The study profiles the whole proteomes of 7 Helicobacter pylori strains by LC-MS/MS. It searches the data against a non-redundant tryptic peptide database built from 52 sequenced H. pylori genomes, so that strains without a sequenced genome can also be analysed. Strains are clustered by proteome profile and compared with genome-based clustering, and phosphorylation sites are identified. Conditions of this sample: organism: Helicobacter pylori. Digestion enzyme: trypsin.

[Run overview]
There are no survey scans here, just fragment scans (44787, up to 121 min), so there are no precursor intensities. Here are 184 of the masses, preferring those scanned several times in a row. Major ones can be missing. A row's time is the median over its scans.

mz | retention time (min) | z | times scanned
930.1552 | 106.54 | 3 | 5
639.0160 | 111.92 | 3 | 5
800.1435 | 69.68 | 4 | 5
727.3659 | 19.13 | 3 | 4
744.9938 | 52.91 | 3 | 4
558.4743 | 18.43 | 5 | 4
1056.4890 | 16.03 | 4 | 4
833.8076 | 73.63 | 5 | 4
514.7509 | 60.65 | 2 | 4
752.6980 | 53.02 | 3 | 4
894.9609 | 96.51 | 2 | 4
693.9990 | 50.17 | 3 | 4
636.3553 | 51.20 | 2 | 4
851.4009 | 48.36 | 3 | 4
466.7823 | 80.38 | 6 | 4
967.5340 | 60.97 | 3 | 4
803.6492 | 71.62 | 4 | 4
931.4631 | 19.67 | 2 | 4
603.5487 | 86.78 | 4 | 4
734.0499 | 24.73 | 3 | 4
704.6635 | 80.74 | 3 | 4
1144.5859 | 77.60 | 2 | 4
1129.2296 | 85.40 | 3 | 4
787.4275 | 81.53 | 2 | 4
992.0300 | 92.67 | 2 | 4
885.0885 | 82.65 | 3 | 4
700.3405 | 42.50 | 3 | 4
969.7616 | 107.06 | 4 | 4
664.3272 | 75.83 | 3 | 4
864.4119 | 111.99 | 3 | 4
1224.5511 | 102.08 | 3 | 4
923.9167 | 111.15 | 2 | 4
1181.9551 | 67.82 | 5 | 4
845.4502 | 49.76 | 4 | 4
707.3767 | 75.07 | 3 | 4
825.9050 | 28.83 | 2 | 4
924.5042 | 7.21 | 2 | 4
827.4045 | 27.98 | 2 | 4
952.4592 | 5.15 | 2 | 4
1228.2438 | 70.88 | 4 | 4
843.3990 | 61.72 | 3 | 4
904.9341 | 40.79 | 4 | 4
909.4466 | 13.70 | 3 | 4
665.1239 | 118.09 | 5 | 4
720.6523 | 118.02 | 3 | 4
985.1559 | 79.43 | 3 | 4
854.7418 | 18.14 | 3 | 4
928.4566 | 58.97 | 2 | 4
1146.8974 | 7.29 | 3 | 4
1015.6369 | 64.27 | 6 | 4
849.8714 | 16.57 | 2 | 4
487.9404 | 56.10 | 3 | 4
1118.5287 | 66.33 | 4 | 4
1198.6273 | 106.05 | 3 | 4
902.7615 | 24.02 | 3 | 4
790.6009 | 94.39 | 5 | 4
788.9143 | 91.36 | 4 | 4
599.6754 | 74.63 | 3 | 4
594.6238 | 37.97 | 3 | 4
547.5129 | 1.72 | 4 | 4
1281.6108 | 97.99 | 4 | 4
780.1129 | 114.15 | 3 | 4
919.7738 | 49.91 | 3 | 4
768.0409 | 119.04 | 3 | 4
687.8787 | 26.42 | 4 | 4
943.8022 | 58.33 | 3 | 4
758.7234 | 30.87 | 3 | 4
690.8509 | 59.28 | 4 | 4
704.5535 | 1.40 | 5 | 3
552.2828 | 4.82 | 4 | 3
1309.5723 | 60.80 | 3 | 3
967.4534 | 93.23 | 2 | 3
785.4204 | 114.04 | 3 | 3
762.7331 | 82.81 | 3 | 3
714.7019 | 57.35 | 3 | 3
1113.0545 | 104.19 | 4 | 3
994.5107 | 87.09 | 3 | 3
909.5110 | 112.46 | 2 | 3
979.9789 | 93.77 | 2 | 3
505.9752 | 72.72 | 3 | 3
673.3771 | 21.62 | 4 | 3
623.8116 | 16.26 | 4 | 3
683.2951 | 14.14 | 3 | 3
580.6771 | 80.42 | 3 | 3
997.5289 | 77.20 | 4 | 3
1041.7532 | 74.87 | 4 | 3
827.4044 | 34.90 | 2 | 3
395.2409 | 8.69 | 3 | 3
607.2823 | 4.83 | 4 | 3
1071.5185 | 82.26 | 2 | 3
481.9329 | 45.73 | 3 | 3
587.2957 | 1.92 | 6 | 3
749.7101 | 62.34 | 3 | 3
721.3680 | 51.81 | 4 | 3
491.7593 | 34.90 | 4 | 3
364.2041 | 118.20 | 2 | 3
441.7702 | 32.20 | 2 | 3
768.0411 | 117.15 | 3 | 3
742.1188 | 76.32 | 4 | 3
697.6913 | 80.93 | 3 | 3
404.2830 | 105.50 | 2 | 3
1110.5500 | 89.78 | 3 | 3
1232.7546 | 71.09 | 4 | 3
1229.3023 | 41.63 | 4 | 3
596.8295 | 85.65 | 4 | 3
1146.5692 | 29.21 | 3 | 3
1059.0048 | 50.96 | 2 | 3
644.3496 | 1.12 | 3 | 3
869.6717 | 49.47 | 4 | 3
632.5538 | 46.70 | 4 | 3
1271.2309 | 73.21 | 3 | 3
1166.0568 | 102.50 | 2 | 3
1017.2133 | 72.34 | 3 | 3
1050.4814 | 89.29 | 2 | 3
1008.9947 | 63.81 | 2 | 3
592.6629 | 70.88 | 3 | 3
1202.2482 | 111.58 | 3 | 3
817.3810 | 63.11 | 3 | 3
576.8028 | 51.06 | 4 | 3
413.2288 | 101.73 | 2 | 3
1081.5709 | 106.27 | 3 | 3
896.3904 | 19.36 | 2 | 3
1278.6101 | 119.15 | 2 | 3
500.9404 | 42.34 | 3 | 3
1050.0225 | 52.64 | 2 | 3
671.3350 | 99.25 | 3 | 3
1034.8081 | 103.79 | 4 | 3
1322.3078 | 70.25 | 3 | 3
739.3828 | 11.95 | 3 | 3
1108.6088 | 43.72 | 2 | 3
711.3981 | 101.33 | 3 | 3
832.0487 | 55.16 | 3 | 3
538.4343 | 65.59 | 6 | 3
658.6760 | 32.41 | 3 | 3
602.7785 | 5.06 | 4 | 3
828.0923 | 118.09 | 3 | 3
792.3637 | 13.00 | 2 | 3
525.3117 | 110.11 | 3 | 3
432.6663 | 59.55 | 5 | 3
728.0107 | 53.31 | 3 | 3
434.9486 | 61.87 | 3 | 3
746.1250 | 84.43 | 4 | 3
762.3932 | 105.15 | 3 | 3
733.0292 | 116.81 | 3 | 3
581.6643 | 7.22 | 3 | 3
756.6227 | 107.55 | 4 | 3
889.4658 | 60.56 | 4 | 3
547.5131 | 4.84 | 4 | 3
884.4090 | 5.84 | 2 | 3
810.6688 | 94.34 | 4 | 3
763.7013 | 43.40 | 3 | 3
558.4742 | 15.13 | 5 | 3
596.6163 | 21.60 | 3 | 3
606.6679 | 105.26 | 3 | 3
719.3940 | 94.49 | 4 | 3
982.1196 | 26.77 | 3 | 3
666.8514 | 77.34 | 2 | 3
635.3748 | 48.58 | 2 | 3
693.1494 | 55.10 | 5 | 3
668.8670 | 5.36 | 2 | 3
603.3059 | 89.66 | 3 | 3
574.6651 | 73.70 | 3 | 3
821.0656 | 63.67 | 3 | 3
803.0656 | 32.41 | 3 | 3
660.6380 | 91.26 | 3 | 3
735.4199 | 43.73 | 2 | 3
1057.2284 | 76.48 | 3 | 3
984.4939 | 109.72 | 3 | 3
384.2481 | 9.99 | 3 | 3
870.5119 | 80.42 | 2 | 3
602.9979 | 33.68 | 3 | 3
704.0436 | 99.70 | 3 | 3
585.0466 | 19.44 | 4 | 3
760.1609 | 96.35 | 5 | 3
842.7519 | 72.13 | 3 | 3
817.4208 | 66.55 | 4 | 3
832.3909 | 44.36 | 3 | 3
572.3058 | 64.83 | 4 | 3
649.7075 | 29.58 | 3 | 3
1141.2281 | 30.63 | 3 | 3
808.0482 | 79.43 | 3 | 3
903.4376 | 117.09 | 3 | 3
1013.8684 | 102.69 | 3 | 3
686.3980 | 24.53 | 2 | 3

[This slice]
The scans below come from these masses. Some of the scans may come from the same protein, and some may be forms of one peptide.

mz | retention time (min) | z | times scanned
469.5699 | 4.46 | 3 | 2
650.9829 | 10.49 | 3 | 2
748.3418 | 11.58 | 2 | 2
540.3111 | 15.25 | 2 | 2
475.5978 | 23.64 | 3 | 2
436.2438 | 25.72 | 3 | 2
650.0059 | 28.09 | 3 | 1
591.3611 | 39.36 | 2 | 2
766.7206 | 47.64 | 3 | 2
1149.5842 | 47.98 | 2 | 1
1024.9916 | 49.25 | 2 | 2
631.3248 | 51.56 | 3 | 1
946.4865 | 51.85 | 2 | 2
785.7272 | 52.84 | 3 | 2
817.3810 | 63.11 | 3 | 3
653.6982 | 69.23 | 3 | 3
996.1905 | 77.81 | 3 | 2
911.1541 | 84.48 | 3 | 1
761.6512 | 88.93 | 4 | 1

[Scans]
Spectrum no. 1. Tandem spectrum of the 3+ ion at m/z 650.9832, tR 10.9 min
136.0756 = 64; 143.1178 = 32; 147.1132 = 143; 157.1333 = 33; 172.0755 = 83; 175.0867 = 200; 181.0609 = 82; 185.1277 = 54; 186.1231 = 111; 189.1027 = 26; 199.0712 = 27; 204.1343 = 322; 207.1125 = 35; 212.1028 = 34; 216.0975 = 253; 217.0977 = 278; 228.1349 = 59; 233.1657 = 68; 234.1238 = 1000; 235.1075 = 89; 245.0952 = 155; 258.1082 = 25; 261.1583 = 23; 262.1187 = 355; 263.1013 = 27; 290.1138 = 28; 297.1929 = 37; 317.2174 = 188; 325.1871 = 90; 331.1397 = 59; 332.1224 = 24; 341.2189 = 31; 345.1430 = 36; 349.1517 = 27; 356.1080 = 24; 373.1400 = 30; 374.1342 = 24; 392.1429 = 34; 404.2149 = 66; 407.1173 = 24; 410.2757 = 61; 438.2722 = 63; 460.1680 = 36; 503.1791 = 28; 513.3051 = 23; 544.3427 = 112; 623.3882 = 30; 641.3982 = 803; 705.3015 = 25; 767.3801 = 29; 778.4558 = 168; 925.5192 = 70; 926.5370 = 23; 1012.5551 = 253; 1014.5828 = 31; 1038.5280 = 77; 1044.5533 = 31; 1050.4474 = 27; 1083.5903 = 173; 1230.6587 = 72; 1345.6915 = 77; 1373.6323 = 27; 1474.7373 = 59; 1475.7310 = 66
Sequence: NFSQEDFASFHPGGLLGK, 99%
Ions assigned: 234.1238 a2, 641.3982 y7, 262.1187 b2, 204.1343 y2, 217.0977 internal-FS-H2O, 216.0975 internal-SQ, 1012.5551 y10, 317.2174 y3, 1083.5903 y11, 778.4558 y8, 245.0952 b2-NH3, 147.1132 y1, 544.3427 y6, 186.1231 y2-H2O, 325.1871 internal-PGGL, 235.1075 internal-FS, 1345.6915 y13, 1230.6587 y12, 925.5192 y9, 1475.7310 y14 13C, 438.2722 internal-PGGLL, 1474.7373 y14, 228.1349 internal-GGL, 331.1397 b3-H2O, 460.1680 internal-SQED, 345.1430 internal-SQE, 207.1125 internal-FS-CO, 392.1429 internal-EDF, 212.1028 internal-PGG, 341.2189 internal-GGLL, 373.1400 internal-QED, 263.1013 internal-DF, 349.1517 b3, 258.1082 internal-QE, 332.1224 b3-NH3, 374.1342 internal-EDF-H2O, 926.5370 y9 13C

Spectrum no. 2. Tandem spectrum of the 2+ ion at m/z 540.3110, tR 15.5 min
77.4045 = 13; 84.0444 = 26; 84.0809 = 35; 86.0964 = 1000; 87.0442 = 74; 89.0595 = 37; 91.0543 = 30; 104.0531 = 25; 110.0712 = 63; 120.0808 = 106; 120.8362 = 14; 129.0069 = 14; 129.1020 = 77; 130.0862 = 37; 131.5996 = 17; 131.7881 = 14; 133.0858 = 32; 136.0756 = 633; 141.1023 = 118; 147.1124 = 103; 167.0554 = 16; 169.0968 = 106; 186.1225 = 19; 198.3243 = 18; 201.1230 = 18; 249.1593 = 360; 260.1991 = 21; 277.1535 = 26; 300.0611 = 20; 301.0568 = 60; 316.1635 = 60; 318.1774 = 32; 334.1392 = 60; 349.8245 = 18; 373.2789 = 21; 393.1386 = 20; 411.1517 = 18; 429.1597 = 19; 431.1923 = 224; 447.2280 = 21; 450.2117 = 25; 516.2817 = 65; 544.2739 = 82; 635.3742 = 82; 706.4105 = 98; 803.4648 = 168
Sequence: IYPAFDILK, 99%
Ions assigned: 86.0964 immonium L/I, 136.0756 immonium Y, 249.1593 a2, 431.1923 internal-PAFD, 803.4648 y7, 141.1023 internal-PA-CO, 120.0808 immonium F, 169.0968 internal-PA, 147.1124 y1, 706.4105 y6, 544.2739 internal-PAFDI, 635.3742 y5, 129.1020 y1-H2O, 316.1635 internal-PAF, 334.1392 internal-AFD, 130.0862 y1-NH3, 84.0809 immonium K-NH3, 277.1535 b2, 447.2280 internal-AFDI, 260.1991 y2, 373.2789 y3

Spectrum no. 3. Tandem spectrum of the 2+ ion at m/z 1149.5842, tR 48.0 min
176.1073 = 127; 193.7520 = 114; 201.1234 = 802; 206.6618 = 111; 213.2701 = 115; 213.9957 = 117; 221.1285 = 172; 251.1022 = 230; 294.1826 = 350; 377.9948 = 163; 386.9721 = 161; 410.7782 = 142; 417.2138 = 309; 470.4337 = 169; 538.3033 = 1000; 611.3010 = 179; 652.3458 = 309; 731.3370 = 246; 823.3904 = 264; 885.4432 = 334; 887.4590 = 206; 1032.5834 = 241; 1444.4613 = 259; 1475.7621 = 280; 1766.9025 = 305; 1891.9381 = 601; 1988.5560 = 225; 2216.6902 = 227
Sequence: DYKPYGVAQDEPAVLNPFFK, 90%
Ions assigned: 538.3033 y4, 1891.9381 y17, 294.1826 y2, 417.2138 internal-PYGV, 652.3458 y5, 1475.7621 y13, 823.3904 b7, 1032.5834 y9, 251.1022 a2

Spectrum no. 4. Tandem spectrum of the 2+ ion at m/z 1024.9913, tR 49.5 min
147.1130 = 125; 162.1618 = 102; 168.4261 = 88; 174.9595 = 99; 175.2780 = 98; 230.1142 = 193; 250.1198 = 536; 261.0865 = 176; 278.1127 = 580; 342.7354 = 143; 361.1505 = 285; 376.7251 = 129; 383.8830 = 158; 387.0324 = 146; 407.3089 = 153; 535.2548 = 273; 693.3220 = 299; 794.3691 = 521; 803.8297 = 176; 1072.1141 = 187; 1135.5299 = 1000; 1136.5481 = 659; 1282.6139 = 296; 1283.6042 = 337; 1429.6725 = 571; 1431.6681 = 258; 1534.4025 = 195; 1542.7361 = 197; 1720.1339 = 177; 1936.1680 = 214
Sequence: NYTQLFFGGNITSADC(cam)LK, 99%
Ions assigned: 1135.5299 y11, 1136.5481 y11 13C, 278.1127 b2, 1429.6725 y13, 250.1198 a2, 794.3691 y7, 1283.6042 y12 13C, 693.3220 y6, 1282.6139 y12, 361.1505 b3-H2O, 535.2548 y4, 1542.7361 y14, 230.1142 internal-TQ, 261.0865 b2-NH3, 147.1130 y1

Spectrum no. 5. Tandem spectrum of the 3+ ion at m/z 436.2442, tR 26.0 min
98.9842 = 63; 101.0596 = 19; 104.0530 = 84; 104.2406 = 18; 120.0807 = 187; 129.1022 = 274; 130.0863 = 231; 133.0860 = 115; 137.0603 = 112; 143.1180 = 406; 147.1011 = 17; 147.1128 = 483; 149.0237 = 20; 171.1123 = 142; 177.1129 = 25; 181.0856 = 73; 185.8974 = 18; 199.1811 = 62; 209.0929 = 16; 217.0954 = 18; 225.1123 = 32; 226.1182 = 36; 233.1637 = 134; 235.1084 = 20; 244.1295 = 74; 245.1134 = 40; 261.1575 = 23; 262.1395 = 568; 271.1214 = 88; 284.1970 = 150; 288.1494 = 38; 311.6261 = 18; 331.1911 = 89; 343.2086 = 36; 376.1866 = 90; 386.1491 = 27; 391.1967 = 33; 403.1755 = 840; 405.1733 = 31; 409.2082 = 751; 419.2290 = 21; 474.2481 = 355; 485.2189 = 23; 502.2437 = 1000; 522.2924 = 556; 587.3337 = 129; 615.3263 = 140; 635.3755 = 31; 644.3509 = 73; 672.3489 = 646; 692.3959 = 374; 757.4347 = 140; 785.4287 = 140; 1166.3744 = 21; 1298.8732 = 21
Sequence: MRDVIGIIFDK, 99%
Ions assigned: 502.2437 b4, 403.1755 b3, 409.2082 y3, 672.3489 b6, 262.1395 y2, 522.2924 y4, 147.1128 y1, 143.1180 internal-IG-CO, 692.3959 y6, 474.2481 a4, 129.1022 y1-H2O, 130.0863 y1-NH3, 120.0807 immonium F, 284.1970 internal-IGI, 171.1123 internal-IG, 615.3263 b5, 757.4347 a7, 785.4287 b7, 233.1637 internal-IF-CO, 587.3337 a5, 376.1866 internal-IFD, 271.1214 b2-NH3, 104.0530 immonium M, 244.1295 y2-H2O, 644.3509 a6, 245.1134 y2-NH3, 288.1494 b2, 391.1967 y3-H2O, 635.3755 y5, 386.1491 b3-NH3, 261.1575 internal-IF, 485.2189 b4-NH3

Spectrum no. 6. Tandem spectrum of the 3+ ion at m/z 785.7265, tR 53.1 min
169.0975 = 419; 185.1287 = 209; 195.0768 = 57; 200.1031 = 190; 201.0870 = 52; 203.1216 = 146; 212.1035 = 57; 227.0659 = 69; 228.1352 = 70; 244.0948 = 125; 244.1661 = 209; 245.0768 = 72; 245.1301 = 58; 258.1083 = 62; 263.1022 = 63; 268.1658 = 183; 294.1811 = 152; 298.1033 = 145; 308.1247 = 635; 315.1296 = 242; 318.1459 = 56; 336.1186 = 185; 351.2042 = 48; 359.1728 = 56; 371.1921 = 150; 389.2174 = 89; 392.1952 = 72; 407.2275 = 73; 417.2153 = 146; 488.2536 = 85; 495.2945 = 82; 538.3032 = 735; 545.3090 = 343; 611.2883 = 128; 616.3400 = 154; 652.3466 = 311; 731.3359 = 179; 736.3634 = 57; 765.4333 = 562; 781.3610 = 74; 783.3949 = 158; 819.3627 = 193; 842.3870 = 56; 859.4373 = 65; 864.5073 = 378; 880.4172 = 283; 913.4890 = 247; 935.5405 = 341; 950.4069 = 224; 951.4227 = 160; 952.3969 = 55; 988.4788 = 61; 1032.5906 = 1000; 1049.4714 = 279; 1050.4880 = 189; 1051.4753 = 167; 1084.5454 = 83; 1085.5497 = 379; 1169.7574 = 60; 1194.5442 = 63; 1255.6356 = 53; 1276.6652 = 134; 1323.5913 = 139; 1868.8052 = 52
Sequence: (cam)-DYKPYGVAQDEPAVLNPFFK, 40% / D(cam)YKPYGVAQDEPAVLNPFFK, 20%
The site of the modification is ambiguous.
Ions assigned for the leading candidate: 1032.5906 y9, 538.3032 y4, 308.1247 a2, 765.4333 y6, 169.0975 internal-PA, 864.5073 y7, 935.5405 y8, 652.3466 y5, 880.4172 b7, 315.1296 internal-AQD, 200.1031 internal-AQ, 336.1186 b2, 268.1658 internal-PAV, 294.1811 y2, 417.2153 internal-PYGV, 1323.5913 b11, 1276.6652 y11, 244.0948 internal-QD, 389.2174 internal-YKP, 488.2536 internal-PYGVA, 495.2945 internal-PAVLN, 781.3610 b6, 392.1952 internal-PFF, 245.0768 internal-DE, 228.1352 internal-LN, 227.0659 internal-DE-H2O, 1194.5442 b10, 245.1301 internal-PF, 212.1035 internal-NP, 318.1459 internal-PYG, 359.1728 internal-NPF

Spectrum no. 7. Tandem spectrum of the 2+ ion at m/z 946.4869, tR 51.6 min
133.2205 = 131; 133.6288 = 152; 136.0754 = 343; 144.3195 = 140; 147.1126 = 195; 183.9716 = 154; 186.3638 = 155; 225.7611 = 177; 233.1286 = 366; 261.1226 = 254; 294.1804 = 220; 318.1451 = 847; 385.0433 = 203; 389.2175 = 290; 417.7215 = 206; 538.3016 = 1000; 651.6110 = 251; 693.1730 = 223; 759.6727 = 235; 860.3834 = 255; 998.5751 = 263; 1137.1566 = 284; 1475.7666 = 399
Compared with scan 3, this peptide measures about 406.19 Da lighter. Recurring here: scan 3's y2, y4 and y13.
Sequence: PYGVAQDEPAVLNPFFK, 90%
Ions assigned: 538.3016 y4, 318.1451 b3, 1475.7666 y13, 233.1286 a2, 136.0754 immonium Y, 860.3834 b8, 261.1226 b2, 294.1804 y2, 147.1126 y1

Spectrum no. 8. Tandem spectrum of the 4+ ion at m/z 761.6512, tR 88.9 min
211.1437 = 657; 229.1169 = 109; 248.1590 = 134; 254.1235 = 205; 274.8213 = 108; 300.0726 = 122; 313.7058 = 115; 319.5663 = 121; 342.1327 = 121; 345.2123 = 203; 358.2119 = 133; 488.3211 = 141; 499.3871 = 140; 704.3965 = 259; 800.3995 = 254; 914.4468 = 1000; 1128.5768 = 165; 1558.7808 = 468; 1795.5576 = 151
Sequence: (cam)-NRPLFDNLTPLFPDEPIKLEYEPTK, 25% / NRPLFD(cam)NLTPLFPDEPIKLEYEPTK, 5%
The site of the modification is ambiguous.
Ions assigned for the leading candidate: 914.4468 b7, 211.1437 internal-PL, 1558.7808 y13, 800.3995 b6, 345.2123 y3, 1128.5768 b9, 248.1590 y2, 358.2119 internal-PLF, 342.1327 internal-PDE, 229.1169 y4-NH3++

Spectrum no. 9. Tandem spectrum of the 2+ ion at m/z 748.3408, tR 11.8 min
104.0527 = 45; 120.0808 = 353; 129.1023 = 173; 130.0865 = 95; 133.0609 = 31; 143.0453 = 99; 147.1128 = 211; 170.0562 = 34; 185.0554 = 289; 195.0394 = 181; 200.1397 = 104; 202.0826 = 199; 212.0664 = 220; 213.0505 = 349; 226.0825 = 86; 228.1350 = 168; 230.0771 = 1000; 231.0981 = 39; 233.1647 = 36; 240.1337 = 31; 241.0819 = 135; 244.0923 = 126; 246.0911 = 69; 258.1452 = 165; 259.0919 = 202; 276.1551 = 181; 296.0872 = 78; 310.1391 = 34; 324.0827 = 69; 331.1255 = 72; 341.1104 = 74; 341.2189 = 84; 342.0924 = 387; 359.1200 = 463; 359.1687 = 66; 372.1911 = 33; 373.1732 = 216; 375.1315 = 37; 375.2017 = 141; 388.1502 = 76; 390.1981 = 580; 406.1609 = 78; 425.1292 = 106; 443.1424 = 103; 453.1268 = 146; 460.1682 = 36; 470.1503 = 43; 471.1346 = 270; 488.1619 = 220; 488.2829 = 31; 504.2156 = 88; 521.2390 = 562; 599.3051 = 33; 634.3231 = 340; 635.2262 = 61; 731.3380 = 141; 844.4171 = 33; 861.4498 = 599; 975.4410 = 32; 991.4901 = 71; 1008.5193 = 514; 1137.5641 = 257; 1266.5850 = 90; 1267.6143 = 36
Sequence: DNEEFLNLMNEK, 99%
Ions assigned: 230.0771 b2, 861.4498 y7, 390.1981 y3, 521.2390 y4, 1008.5193 y8, 359.1200 b3, 342.0924 b3-NH3, 120.0808 immonium F, 213.0505 b2-NH3, 634.3231 y5, 471.1346 b4-NH3, 1137.5641 y9, 488.1619 b4, 212.0664 b2-H2O, 373.1732 y3-NH3, 147.1128 y1, 259.0919 internal-EE, 202.0826 a2, 276.1551 y2, 129.1023 y1-H2O, 228.1350 internal-LN, 258.1452 y2-H2O, 731.3380 y6-NH3, 375.2017 internal-FLN, 241.0819 internal-EE-H2O, 244.0923 internal-NE, 200.1397 internal-LN-CO, 130.0865 y1-NH3, 504.2156 y4-NH3, 226.0825 internal-NE-H2O, 341.2189 internal-LNL, 406.1609 internal-EEF, 388.1502 internal-EEF-H2O, 341.1104 b3-H2O, 331.1255 a3, 991.4901 y8-NH3, 246.0911 internal-MN, 359.1687 internal-NLM, 635.2262 b5, 104.0527 immonium M, 470.1503 b4-H2O, 231.0981 internal-EE-CO, 375.1315 internal-MNE, 460.1682 a4, 372.1911 y3-H2O, 844.4171 y7-NH3, 975.4410 b8, 488.2829 internal-FLNL

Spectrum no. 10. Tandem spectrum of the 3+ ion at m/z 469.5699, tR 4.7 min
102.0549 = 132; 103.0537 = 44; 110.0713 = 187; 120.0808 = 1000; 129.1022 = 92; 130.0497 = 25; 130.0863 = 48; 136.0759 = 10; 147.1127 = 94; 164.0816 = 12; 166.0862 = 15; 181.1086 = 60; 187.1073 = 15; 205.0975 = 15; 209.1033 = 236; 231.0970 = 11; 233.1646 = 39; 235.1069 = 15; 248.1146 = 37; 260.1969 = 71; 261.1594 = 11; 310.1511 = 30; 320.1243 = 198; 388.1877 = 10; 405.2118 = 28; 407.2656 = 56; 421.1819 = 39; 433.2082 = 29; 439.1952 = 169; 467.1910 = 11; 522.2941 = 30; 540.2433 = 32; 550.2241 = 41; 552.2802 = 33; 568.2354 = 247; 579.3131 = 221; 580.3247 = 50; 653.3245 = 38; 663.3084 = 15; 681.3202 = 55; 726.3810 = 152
Sequence: HATEELFGDFLK, 99%
Ions assigned: 120.0808 immonium F, 568.2354 b5, 209.1033 b2, 579.3131 y5, 320.1243 internal-FGD, 110.0713 immonium H, 439.1952 b4, 726.3810 y6, 102.0549 immonium E, 147.1127 y1, 129.1022 y1-H2O, 260.1969 y2, 181.1086 a2, 407.2656 y3, 681.3202 b6, 580.3247 y5 13C, 130.0863 y1-NH3, 550.2241 b5-H2O, 233.1646 internal-LF-CO, 421.1819 b4-H2O, 653.3245 a6, 540.2433 a5, 310.1511 b3, 522.2941 y4, 433.2082 internal-LFGD, 663.3084 b6-H2O, 205.0975 internal-FG, 467.1910 internal-FGDF, 231.0970 internal-TE, 261.1594 internal-LF

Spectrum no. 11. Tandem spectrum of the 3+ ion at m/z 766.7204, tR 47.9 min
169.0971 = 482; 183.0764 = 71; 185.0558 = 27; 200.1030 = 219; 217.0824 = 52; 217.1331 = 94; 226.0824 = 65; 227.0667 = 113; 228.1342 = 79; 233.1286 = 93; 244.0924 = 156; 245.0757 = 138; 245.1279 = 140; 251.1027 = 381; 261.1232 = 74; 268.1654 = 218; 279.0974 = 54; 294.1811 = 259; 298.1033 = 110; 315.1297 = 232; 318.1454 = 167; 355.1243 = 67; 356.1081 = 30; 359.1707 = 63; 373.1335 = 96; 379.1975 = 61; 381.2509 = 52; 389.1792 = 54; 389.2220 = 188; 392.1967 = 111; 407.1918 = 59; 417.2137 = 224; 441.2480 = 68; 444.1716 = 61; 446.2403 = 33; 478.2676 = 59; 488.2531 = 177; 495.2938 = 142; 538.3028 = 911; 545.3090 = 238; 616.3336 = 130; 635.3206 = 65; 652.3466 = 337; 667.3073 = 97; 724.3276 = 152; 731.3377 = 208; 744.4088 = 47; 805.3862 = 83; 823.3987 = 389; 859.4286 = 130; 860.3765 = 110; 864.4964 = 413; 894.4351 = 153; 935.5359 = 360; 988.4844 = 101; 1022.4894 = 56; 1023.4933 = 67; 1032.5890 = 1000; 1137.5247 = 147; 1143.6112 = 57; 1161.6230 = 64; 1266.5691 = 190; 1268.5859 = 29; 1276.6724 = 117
Same neutral mass as scan 3, at another charge and at about the same time. Recurring here: scan 3's b7, y2, y4, y5 and y9.
Sequence: DYKPYGVAQDEPAVLNPFFK, 99%
Ions assigned: 1032.5890 y9, 538.3028 y4, 169.0971 internal-PA, 864.4964 y7, 823.3987 b7, 251.1027 a2, 935.5359 y8, 652.3466 y5, 294.1811 y2, 315.1297 internal-AQD, 417.2137 internal-PYGV, 200.1030 internal-AQ, 268.1654 internal-PAV, 1266.5691 b11, 389.2220 internal-YKP, 488.2531 internal-PYGVA, 318.1454 internal-PYG, 244.0924 internal-QD, 894.4351 b8, 724.3276 b6, 1137.5247 b10, 495.2938 internal-PAVLN, 245.1279 internal-PF, 245.0757 internal-DE, 227.0667 internal-DE-H2O, 392.1967 internal-PFF, 667.3073 b5, 373.1335 internal-QDE, 217.1331 internal-PF-CO, 233.1286 internal-PY-CO, 805.3862 b7-H2O, 228.1342 internal-LN, 261.1232 internal-PY, 441.2480 y3, 355.1243 internal-QDE-H2O, 1023.4933 b9 13C, 635.3206 y5-NH3, 1161.6230 y10, 359.1707 internal-NPF, 379.1975 a3, 444.1716 internal-AQDE, 407.1918 b3, 1143.6112 y10-H2O, 1022.4894 b9, 389.1792 b3-H2O, 279.0974 b2, 217.0824 internal-DE-CO, 381.2509 internal-PAVL, 446.2403 internal-KPYG

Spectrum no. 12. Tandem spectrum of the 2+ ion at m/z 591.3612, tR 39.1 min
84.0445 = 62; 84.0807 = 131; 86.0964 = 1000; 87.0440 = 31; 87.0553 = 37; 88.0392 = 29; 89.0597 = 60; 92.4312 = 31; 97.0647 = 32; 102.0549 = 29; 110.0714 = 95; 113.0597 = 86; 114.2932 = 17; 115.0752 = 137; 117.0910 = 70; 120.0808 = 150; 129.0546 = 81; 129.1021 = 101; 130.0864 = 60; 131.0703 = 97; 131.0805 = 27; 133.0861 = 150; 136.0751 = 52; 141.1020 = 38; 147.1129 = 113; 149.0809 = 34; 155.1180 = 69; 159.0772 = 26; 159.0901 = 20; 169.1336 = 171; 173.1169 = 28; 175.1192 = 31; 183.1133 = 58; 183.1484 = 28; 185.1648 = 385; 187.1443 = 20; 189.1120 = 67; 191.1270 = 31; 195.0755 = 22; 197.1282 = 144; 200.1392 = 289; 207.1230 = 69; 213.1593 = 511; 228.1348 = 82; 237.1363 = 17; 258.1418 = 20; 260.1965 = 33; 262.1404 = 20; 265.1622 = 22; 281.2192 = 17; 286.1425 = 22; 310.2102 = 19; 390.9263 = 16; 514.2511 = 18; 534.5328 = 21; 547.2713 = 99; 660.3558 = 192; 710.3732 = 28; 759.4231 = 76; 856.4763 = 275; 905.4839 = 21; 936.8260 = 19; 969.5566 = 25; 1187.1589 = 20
Sequence: VLLPVIGDLDK, 99%
Ions assigned: 86.0964 immonium L/I, 213.1593 b2, 185.1648 a2, 856.4763 y8, 660.3558 y6, 169.1336 internal-PV-CO, 197.1282 internal-PV, 84.0807 immonium K-NH3, 147.1129 y1, 129.1021 y1-H2O, 547.2713 y5, 759.4231 y7, 130.0864 y1-NH3, 88.0392 immonium D, 969.5566 y9, 286.1425 internal-IGD, 262.1404 y2, 310.2102 internal-LPV

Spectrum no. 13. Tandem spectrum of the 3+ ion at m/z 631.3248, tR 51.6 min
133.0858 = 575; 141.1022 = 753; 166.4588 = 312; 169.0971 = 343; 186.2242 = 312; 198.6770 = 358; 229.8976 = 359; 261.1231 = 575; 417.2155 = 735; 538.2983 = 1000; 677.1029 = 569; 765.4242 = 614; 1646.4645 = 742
Against scan 11, the neutral mass is about 406.19 Da lighter. Shared peaks include that scan's y4. Shifted by that mass: that scan's b5 to 261.1231 (b2 here), b7 to 417.2155 (b4 here).
Sequence: PYGVAQDEPAVLNPFFK, 90%
Ions assigned: 538.2983 y4, 141.1022 internal-PA-CO, 417.2155 b4, 765.4242 y6, 261.1231 b2, 169.0971 internal-PA

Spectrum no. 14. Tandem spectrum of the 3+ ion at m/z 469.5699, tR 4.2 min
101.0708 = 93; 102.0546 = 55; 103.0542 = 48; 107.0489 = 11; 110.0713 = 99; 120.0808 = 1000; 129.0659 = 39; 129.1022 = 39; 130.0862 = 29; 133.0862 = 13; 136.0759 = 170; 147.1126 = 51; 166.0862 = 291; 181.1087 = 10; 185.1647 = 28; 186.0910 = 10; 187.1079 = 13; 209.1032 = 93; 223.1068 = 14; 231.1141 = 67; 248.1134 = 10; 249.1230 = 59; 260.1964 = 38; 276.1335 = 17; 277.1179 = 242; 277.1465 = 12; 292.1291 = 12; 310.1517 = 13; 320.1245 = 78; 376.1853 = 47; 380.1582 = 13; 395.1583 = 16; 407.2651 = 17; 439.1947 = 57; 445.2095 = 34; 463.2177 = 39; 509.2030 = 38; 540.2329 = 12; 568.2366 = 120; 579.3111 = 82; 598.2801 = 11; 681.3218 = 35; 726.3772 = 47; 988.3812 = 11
Same precursor as scan 10. The peaks in common include that scan's b4, b5, b6, y1, y2, y3, y5 and y6.
Sequence: HATEELFGDFLK, 99%
Ions assigned: 120.0808 immonium F, 568.2366 b5, 110.0713 immonium H, 209.1032 b2, 579.3111 y5, 320.1245 internal-FGD, 439.1947 b4, 102.0546 immonium E, 147.1126 y1, 726.3772 y6, 376.1853 internal-DFL, 129.1022 y1-H2O, 260.1964 y2, 681.3218 b6, 130.0862 y1-NH3, 407.2651 y3, 310.1517 b3, 540.2329 a5, 181.1087 a2

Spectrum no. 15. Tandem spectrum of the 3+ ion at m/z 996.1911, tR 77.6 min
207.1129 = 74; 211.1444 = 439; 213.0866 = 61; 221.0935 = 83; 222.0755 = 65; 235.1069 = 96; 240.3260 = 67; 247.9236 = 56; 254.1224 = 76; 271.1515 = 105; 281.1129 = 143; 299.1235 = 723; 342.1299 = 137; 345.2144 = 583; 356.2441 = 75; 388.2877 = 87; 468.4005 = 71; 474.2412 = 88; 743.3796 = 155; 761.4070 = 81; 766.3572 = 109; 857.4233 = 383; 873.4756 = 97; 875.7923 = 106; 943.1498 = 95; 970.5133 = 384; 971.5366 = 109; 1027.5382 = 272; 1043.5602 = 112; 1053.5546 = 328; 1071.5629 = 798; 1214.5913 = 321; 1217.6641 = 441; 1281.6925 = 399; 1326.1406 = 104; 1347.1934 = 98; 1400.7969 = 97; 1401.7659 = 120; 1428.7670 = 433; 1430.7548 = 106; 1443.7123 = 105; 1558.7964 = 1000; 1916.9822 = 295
Sequence: NRPLFDNLTPLFPDEPIKLEYEPTK, 90%
Ions assigned: 1558.7964 y13, 1071.5629 b9, 345.2144 y3, 1217.6641 y10, 211.1444 internal-PL, 1428.7670 b12, 1281.6925 b11, 970.5133 b8, 857.4233 b7, 1053.5546 b9-H2O, 743.3796 b6, 342.1299 internal-PDE, 1043.5602 a9, 766.3572 y6, 1443.7123 y12-H2O, 271.1515 b2, 254.1224 b2-NH3, 213.0866 internal-PD

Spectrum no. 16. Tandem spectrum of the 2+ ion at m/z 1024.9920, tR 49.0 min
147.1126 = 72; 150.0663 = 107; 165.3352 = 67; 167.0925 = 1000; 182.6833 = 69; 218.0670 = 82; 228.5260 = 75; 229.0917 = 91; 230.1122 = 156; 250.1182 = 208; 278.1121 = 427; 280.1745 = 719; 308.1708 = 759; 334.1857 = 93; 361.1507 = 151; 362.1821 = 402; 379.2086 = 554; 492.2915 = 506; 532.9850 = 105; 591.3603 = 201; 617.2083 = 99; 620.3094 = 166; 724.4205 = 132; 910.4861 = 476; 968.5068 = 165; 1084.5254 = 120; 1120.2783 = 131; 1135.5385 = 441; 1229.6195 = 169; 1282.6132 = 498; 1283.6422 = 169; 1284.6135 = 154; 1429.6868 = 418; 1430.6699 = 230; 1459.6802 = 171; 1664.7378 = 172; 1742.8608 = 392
The same precursor as scan 4. The peaks in common include scan 4's b2, y1, y11, y12 and y13.
Sequence: NYTQLFFGGNITSADC(cam)LK, 90%
Ions assigned: 1282.6132 y12, 1135.5385 y11, 278.1121 b2, 1429.6868 y13, 1430.6699 y13 13C, 250.1182 a2, 620.3094 b5, 361.1507 b3-H2O, 229.0917 internal-GGN, 147.1126 y1

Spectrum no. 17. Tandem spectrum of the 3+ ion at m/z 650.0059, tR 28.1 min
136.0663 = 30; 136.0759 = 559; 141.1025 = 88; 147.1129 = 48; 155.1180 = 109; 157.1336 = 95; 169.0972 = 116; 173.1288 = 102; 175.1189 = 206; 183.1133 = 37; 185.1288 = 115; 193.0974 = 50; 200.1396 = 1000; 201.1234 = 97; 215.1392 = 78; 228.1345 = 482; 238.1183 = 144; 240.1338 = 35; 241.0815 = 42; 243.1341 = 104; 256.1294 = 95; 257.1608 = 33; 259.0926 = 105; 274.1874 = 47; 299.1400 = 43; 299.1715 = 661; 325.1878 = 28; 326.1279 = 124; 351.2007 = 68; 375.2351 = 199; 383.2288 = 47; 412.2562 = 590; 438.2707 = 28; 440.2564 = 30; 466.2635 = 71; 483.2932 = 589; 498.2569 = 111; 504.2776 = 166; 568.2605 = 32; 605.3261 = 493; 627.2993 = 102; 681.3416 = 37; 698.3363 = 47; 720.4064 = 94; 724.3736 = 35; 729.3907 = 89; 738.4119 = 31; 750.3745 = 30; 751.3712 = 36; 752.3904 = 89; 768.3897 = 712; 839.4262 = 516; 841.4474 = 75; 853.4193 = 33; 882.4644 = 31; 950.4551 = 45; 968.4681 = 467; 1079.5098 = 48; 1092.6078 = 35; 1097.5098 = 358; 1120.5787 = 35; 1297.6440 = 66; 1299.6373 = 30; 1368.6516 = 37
Sequence: AVALAPTNLEEAYTETVR, 99%
Ions assigned: 768.3897 y6, 136.0759 immonium Y, 839.4262 y7, 605.3261 y5, 968.4681 y8, 1097.5098 y9, 175.1189 y1, 375.2351 y3, 504.2776 y4, 720.4064 b8-H2O, 1079.5098 y9-H2O, 274.1874 y2, 383.2288 internal-LAPT, 950.4551 y8-H2O, 257.1608 y2-NH3, 738.4119 b8, 750.3745 y6-H2O

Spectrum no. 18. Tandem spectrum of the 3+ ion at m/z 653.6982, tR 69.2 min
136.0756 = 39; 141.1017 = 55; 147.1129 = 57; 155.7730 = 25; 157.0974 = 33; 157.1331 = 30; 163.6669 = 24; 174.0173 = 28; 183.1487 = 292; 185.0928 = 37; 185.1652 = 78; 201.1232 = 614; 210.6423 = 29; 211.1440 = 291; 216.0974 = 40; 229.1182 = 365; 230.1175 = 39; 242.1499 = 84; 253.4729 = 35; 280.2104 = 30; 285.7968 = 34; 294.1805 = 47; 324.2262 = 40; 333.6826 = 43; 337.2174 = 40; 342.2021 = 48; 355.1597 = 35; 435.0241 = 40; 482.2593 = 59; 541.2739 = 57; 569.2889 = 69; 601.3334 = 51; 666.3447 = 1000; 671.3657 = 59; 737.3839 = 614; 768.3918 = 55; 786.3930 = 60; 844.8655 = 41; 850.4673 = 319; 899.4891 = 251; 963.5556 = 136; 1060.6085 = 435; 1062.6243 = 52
Sequence: DLLQTTNLPLIAPSTSFK, 99%
Ions assigned: 666.3447 y6, 201.1232 a2, 737.3839 y7, 1060.6085 y10, 229.1182 b2, 850.4673 y8, 183.1487 internal-LP-CO, 211.1440 internal-LP, 899.4891 b8, 963.5556 y9, 242.1499 internal-LQ, 569.2889 y5, 786.3930 b7, 482.2593 y4, 147.1129 y1, 768.3918 b7-H2O, 342.2021 b3, 294.1805 y2, 333.6826 y6++, 324.2262 internal-LPL, 216.0974 internal-TN, 230.1175 internal-QT, 185.0928 internal-PS, 157.0974 internal-PS-CO

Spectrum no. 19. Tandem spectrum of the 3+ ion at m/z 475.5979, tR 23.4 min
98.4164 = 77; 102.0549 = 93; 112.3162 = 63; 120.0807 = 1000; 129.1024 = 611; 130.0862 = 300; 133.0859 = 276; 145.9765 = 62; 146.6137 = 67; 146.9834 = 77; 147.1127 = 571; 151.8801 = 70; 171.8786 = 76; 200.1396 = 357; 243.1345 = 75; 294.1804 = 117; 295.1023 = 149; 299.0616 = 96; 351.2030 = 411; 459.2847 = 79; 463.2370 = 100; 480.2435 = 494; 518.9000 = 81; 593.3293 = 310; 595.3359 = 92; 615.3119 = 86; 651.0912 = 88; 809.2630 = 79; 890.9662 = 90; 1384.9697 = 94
Sequence: NIKFESLIEGFK, 90%
Ions assigned: 120.0807 immonium F, 129.1024 y1-H2O, 147.1127 y1, 480.2435 y4, 351.2030 y3, 200.1396 a2, 593.3293 y5, 130.0862 y1-NH3, 294.1804 y2, 102.0549 immonium E, 615.3119 b5-NH3, 243.1345 internal-IE

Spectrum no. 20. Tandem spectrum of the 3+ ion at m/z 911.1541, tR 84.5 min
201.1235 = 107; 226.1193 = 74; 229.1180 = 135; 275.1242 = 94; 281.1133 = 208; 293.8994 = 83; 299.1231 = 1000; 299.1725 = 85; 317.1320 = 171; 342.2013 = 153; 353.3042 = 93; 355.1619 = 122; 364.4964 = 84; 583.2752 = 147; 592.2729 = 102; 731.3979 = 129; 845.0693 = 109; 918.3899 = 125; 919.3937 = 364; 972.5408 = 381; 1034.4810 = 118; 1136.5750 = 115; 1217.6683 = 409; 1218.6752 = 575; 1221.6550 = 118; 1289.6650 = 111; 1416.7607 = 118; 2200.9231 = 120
Sequence: no reliable match

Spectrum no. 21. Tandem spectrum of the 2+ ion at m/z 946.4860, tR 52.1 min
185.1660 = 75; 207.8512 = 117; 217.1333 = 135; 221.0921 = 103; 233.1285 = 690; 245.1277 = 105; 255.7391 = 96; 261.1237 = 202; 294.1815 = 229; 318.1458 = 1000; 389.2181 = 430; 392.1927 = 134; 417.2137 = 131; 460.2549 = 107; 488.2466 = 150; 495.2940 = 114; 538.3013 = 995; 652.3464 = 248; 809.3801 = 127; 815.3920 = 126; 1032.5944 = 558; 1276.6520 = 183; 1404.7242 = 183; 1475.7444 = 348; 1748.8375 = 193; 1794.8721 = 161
Same precursor as scan 7. Shared peaks include scan 7's b2, b3, y2, y4 and y13.
Sequence: PYGVAQDEPAVLNPFFK, 99%
Ions assigned: 318.1458 b3, 538.3013 y4, 233.1285 a2, 1032.5944 y9, 389.2181 a4, 1475.7444 y13, 652.3464 y5, 294.1815 y2, 261.1237 b2, 1276.6520 y11, 1404.7242 y12, 1794.8721 y16, 488.2466 b5, 217.1333 internal-PF-CO, 392.1927 internal-PFF, 417.2137 b4, 495.2940 internal-PAVLN, 460.2549 a5, 245.1277 internal-PF, 221.0921 internal-YG

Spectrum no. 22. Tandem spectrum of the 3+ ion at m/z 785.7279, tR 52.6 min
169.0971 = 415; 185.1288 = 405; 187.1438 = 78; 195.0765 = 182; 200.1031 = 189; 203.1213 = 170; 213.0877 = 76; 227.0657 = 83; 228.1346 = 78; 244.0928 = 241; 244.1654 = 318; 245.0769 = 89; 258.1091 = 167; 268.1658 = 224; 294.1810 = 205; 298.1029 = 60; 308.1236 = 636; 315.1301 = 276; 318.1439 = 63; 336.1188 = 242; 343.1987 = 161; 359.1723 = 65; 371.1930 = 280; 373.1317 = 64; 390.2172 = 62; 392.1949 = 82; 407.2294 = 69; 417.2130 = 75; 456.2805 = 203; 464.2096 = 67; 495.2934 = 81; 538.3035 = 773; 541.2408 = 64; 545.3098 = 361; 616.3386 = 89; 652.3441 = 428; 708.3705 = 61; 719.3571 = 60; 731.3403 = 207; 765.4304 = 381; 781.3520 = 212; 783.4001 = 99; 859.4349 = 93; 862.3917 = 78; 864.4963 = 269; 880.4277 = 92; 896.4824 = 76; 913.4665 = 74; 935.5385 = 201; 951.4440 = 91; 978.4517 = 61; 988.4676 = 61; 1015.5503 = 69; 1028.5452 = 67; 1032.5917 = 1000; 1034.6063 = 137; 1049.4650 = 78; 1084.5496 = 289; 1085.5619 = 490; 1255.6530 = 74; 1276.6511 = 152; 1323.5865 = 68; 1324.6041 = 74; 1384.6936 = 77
Relative to scan 3, this peptide measures about 57.01 Da heavier. Shared peaks include that scan's y2, y4, y5 and y9.
Sequence: (cam)-DYKPYGVAQDEPAVLNPFFK, 55% / D(cam)YKPYGVAQDEPAVLNPFFK, 15%
The site of the modification is ambiguous.
Ions assigned for the leading candidate: 1032.5917 y9, 538.3035 y4, 308.1236 a2, 652.3441 y5, 169.0971 internal-PA, 765.4304 y6, 315.1301 internal-AQD, 864.4963 y7, 336.1188 b2, 244.0928 internal-QD, 268.1658 internal-PAV, 781.3520 b6, 294.1810 y2, 935.5385 y8, 200.1031 internal-AQ, 1276.6511 y11, 880.4277 b7, 245.0769 internal-DE, 227.0657 internal-DE-H2O, 392.1949 internal-PFF, 495.2934 internal-PAVLN, 228.1346 internal-LN, 417.2130 internal-PYGV, 1324.6041 b11 13C, 1015.5503 y9-NH3, 1323.5865 b11, 464.2096 b3, 359.1723 internal-NPF, 373.1317 internal-QDE, 318.1439 internal-PYG

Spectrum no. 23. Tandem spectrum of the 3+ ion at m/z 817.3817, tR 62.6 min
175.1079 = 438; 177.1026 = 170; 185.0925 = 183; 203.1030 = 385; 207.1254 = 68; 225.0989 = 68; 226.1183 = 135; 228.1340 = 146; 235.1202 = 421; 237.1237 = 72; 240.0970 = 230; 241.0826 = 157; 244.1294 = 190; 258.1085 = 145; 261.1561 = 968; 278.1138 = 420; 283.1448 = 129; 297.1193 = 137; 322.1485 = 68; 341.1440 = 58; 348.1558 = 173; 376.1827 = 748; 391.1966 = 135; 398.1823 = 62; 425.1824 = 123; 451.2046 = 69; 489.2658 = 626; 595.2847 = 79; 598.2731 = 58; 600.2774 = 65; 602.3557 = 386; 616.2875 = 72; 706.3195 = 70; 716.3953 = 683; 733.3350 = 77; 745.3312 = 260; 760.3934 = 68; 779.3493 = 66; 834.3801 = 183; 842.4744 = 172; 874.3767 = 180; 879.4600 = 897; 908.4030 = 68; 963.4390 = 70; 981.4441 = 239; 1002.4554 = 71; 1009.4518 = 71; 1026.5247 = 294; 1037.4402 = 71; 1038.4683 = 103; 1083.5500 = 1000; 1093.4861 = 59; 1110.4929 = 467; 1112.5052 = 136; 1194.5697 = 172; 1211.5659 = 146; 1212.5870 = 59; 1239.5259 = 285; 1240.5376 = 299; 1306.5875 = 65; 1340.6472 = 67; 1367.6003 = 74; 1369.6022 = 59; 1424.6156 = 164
Sequence: TTYPHSFFEEQGFYNLLDNK, 99%
Ions assigned: 1083.5500 y9, 261.1561 y2, 879.4600 y7, 376.1827 y3, 716.3953 y6, 489.2658 y4, 1110.4929 b9, 175.1079 a2, 235.1202 internal-PH, 278.1138 internal-YN, 602.3557 y5, 203.1030 b2, 1240.5376 b10 13C, 1026.5247 y8, 1239.5259 b10, 745.3312 internal-PHSFFE, 981.4441 b8, 240.0970 internal-EQ-H2O, 244.1294 y2-NH3, 185.0925 b2-H2O, 834.3801 b7, 348.1558 b3-H2O, 1194.5697 y10-NH3, 1424.6156 b12, 228.1340 internal-NL, 258.1085 internal-EQ, 391.1966 internal-YNL, 425.1824 internal-FYN, 1367.6003 b11, 616.2875 internal-PHSFF, 963.4390 b8-H2O, 207.1254 internal-PH-CO, 225.0989 internal-HS, 322.1485 internal-PHS, 1340.6472 y11, 600.2774 b5, 398.1823 internal-YPH

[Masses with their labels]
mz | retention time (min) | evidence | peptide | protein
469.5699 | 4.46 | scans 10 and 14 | HATEELFGDFLK | virB11
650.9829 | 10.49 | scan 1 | NFSQEDFASFHPGGLLGK | KpsF/GutQ family sugar-phosphate isomerase (A0AAE7PK64) (or a close relative)
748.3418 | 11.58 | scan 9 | DNEEFLNLMNEK | rho
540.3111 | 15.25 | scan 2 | IYPAFDILK | rho
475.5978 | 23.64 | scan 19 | NIKFESLIEGFK | virB11
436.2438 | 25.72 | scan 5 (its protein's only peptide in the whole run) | MRDVIGIIFDK | Flagellar protein FlaG (A0A1A9HE81) (rests on one peptide)
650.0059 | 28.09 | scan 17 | AVALAPTNLEEAYTETVR | a variant or close relative of 2-oxoglutarate synthase subunit alpha (A0A7K1P0Y5)
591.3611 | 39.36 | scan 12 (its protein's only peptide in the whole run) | VLLPVIGDLDK | HP_0258 (rests on one peptide)
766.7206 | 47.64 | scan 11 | DYKPYGVAQDEPAVLNPFFK | 2-oxoglutarate synthase subunit alpha (A0A7K1P0Y5)
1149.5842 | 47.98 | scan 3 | DYKPYGVAQDEPAVLNPFFK | 2-oxoglutarate synthase subunit alpha (A0A7K1P0Y5)
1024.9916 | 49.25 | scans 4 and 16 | NYTQLFFGGNITSADC(cam)LK | virB11
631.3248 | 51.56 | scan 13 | PYGVAQDEPAVLNPFFK | 2-oxoglutarate synthase subunit alpha (A0A7K1P0Y5)
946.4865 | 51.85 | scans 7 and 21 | PYGVAQDEPAVLNPFFK | 2-oxoglutarate synthase subunit alpha (A0A7K1P0Y5)
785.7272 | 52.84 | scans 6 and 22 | (cam)-DYKPYGVAQDEPAVLNPFFK (uncertain) | 2-oxoglutarate synthase subunit alpha (A0A7K1P0Y5), if the peptide is right
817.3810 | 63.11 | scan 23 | TTYPHSFFEEQGFYNLLDNK | virB11
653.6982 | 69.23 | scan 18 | DLLQTTNLPLIAPSTSFK | KpsF/GutQ family sugar-phosphate isomerase (A0AAE7PK64) (or a close relative)
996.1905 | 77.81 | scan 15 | NRPLFDNLTPLFPDEPIKLEYEPTK | a variant or close relative of rho
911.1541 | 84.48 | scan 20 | unknown | -
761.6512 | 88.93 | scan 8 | (cam)-NRPLFDNLTPLFPDEPIKLEYEPTK (only a guess) | a variant or close relative of rho, if the peptide is right

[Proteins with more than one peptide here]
- Scans 1 and 18: 2 peptides of KpsF/GutQ family sugar-phosphate isomerase (HG562_07070, A0AAE7PK64). These scans cover residues 183-200 and 208-225 of its 329 residues. Each could also come from a close relative.
- Scans 2, 9 and 15: 3 peptides of Transcription termination factor Rho (rho, P56466) or of its close relatives. Scan 8 may belong here too.
- Scans 3, 7, 11, 13, 17 and 21: 3 peptides of 2-oxoglutarate synthase subunit alpha (F7218_05775, A0A7K1P0Y5) or of its close relatives. Scans 6 and 22 may belong here too.
- Scans 4, 10, 14, 16, 19 and 23: 4 peptides of Cag pathogenicity island protein virB11 (virB11, A0A2Z5W9D4). These scans cover residues 30-41, 138-157, 217-234 and 296-307 of its 330 residues.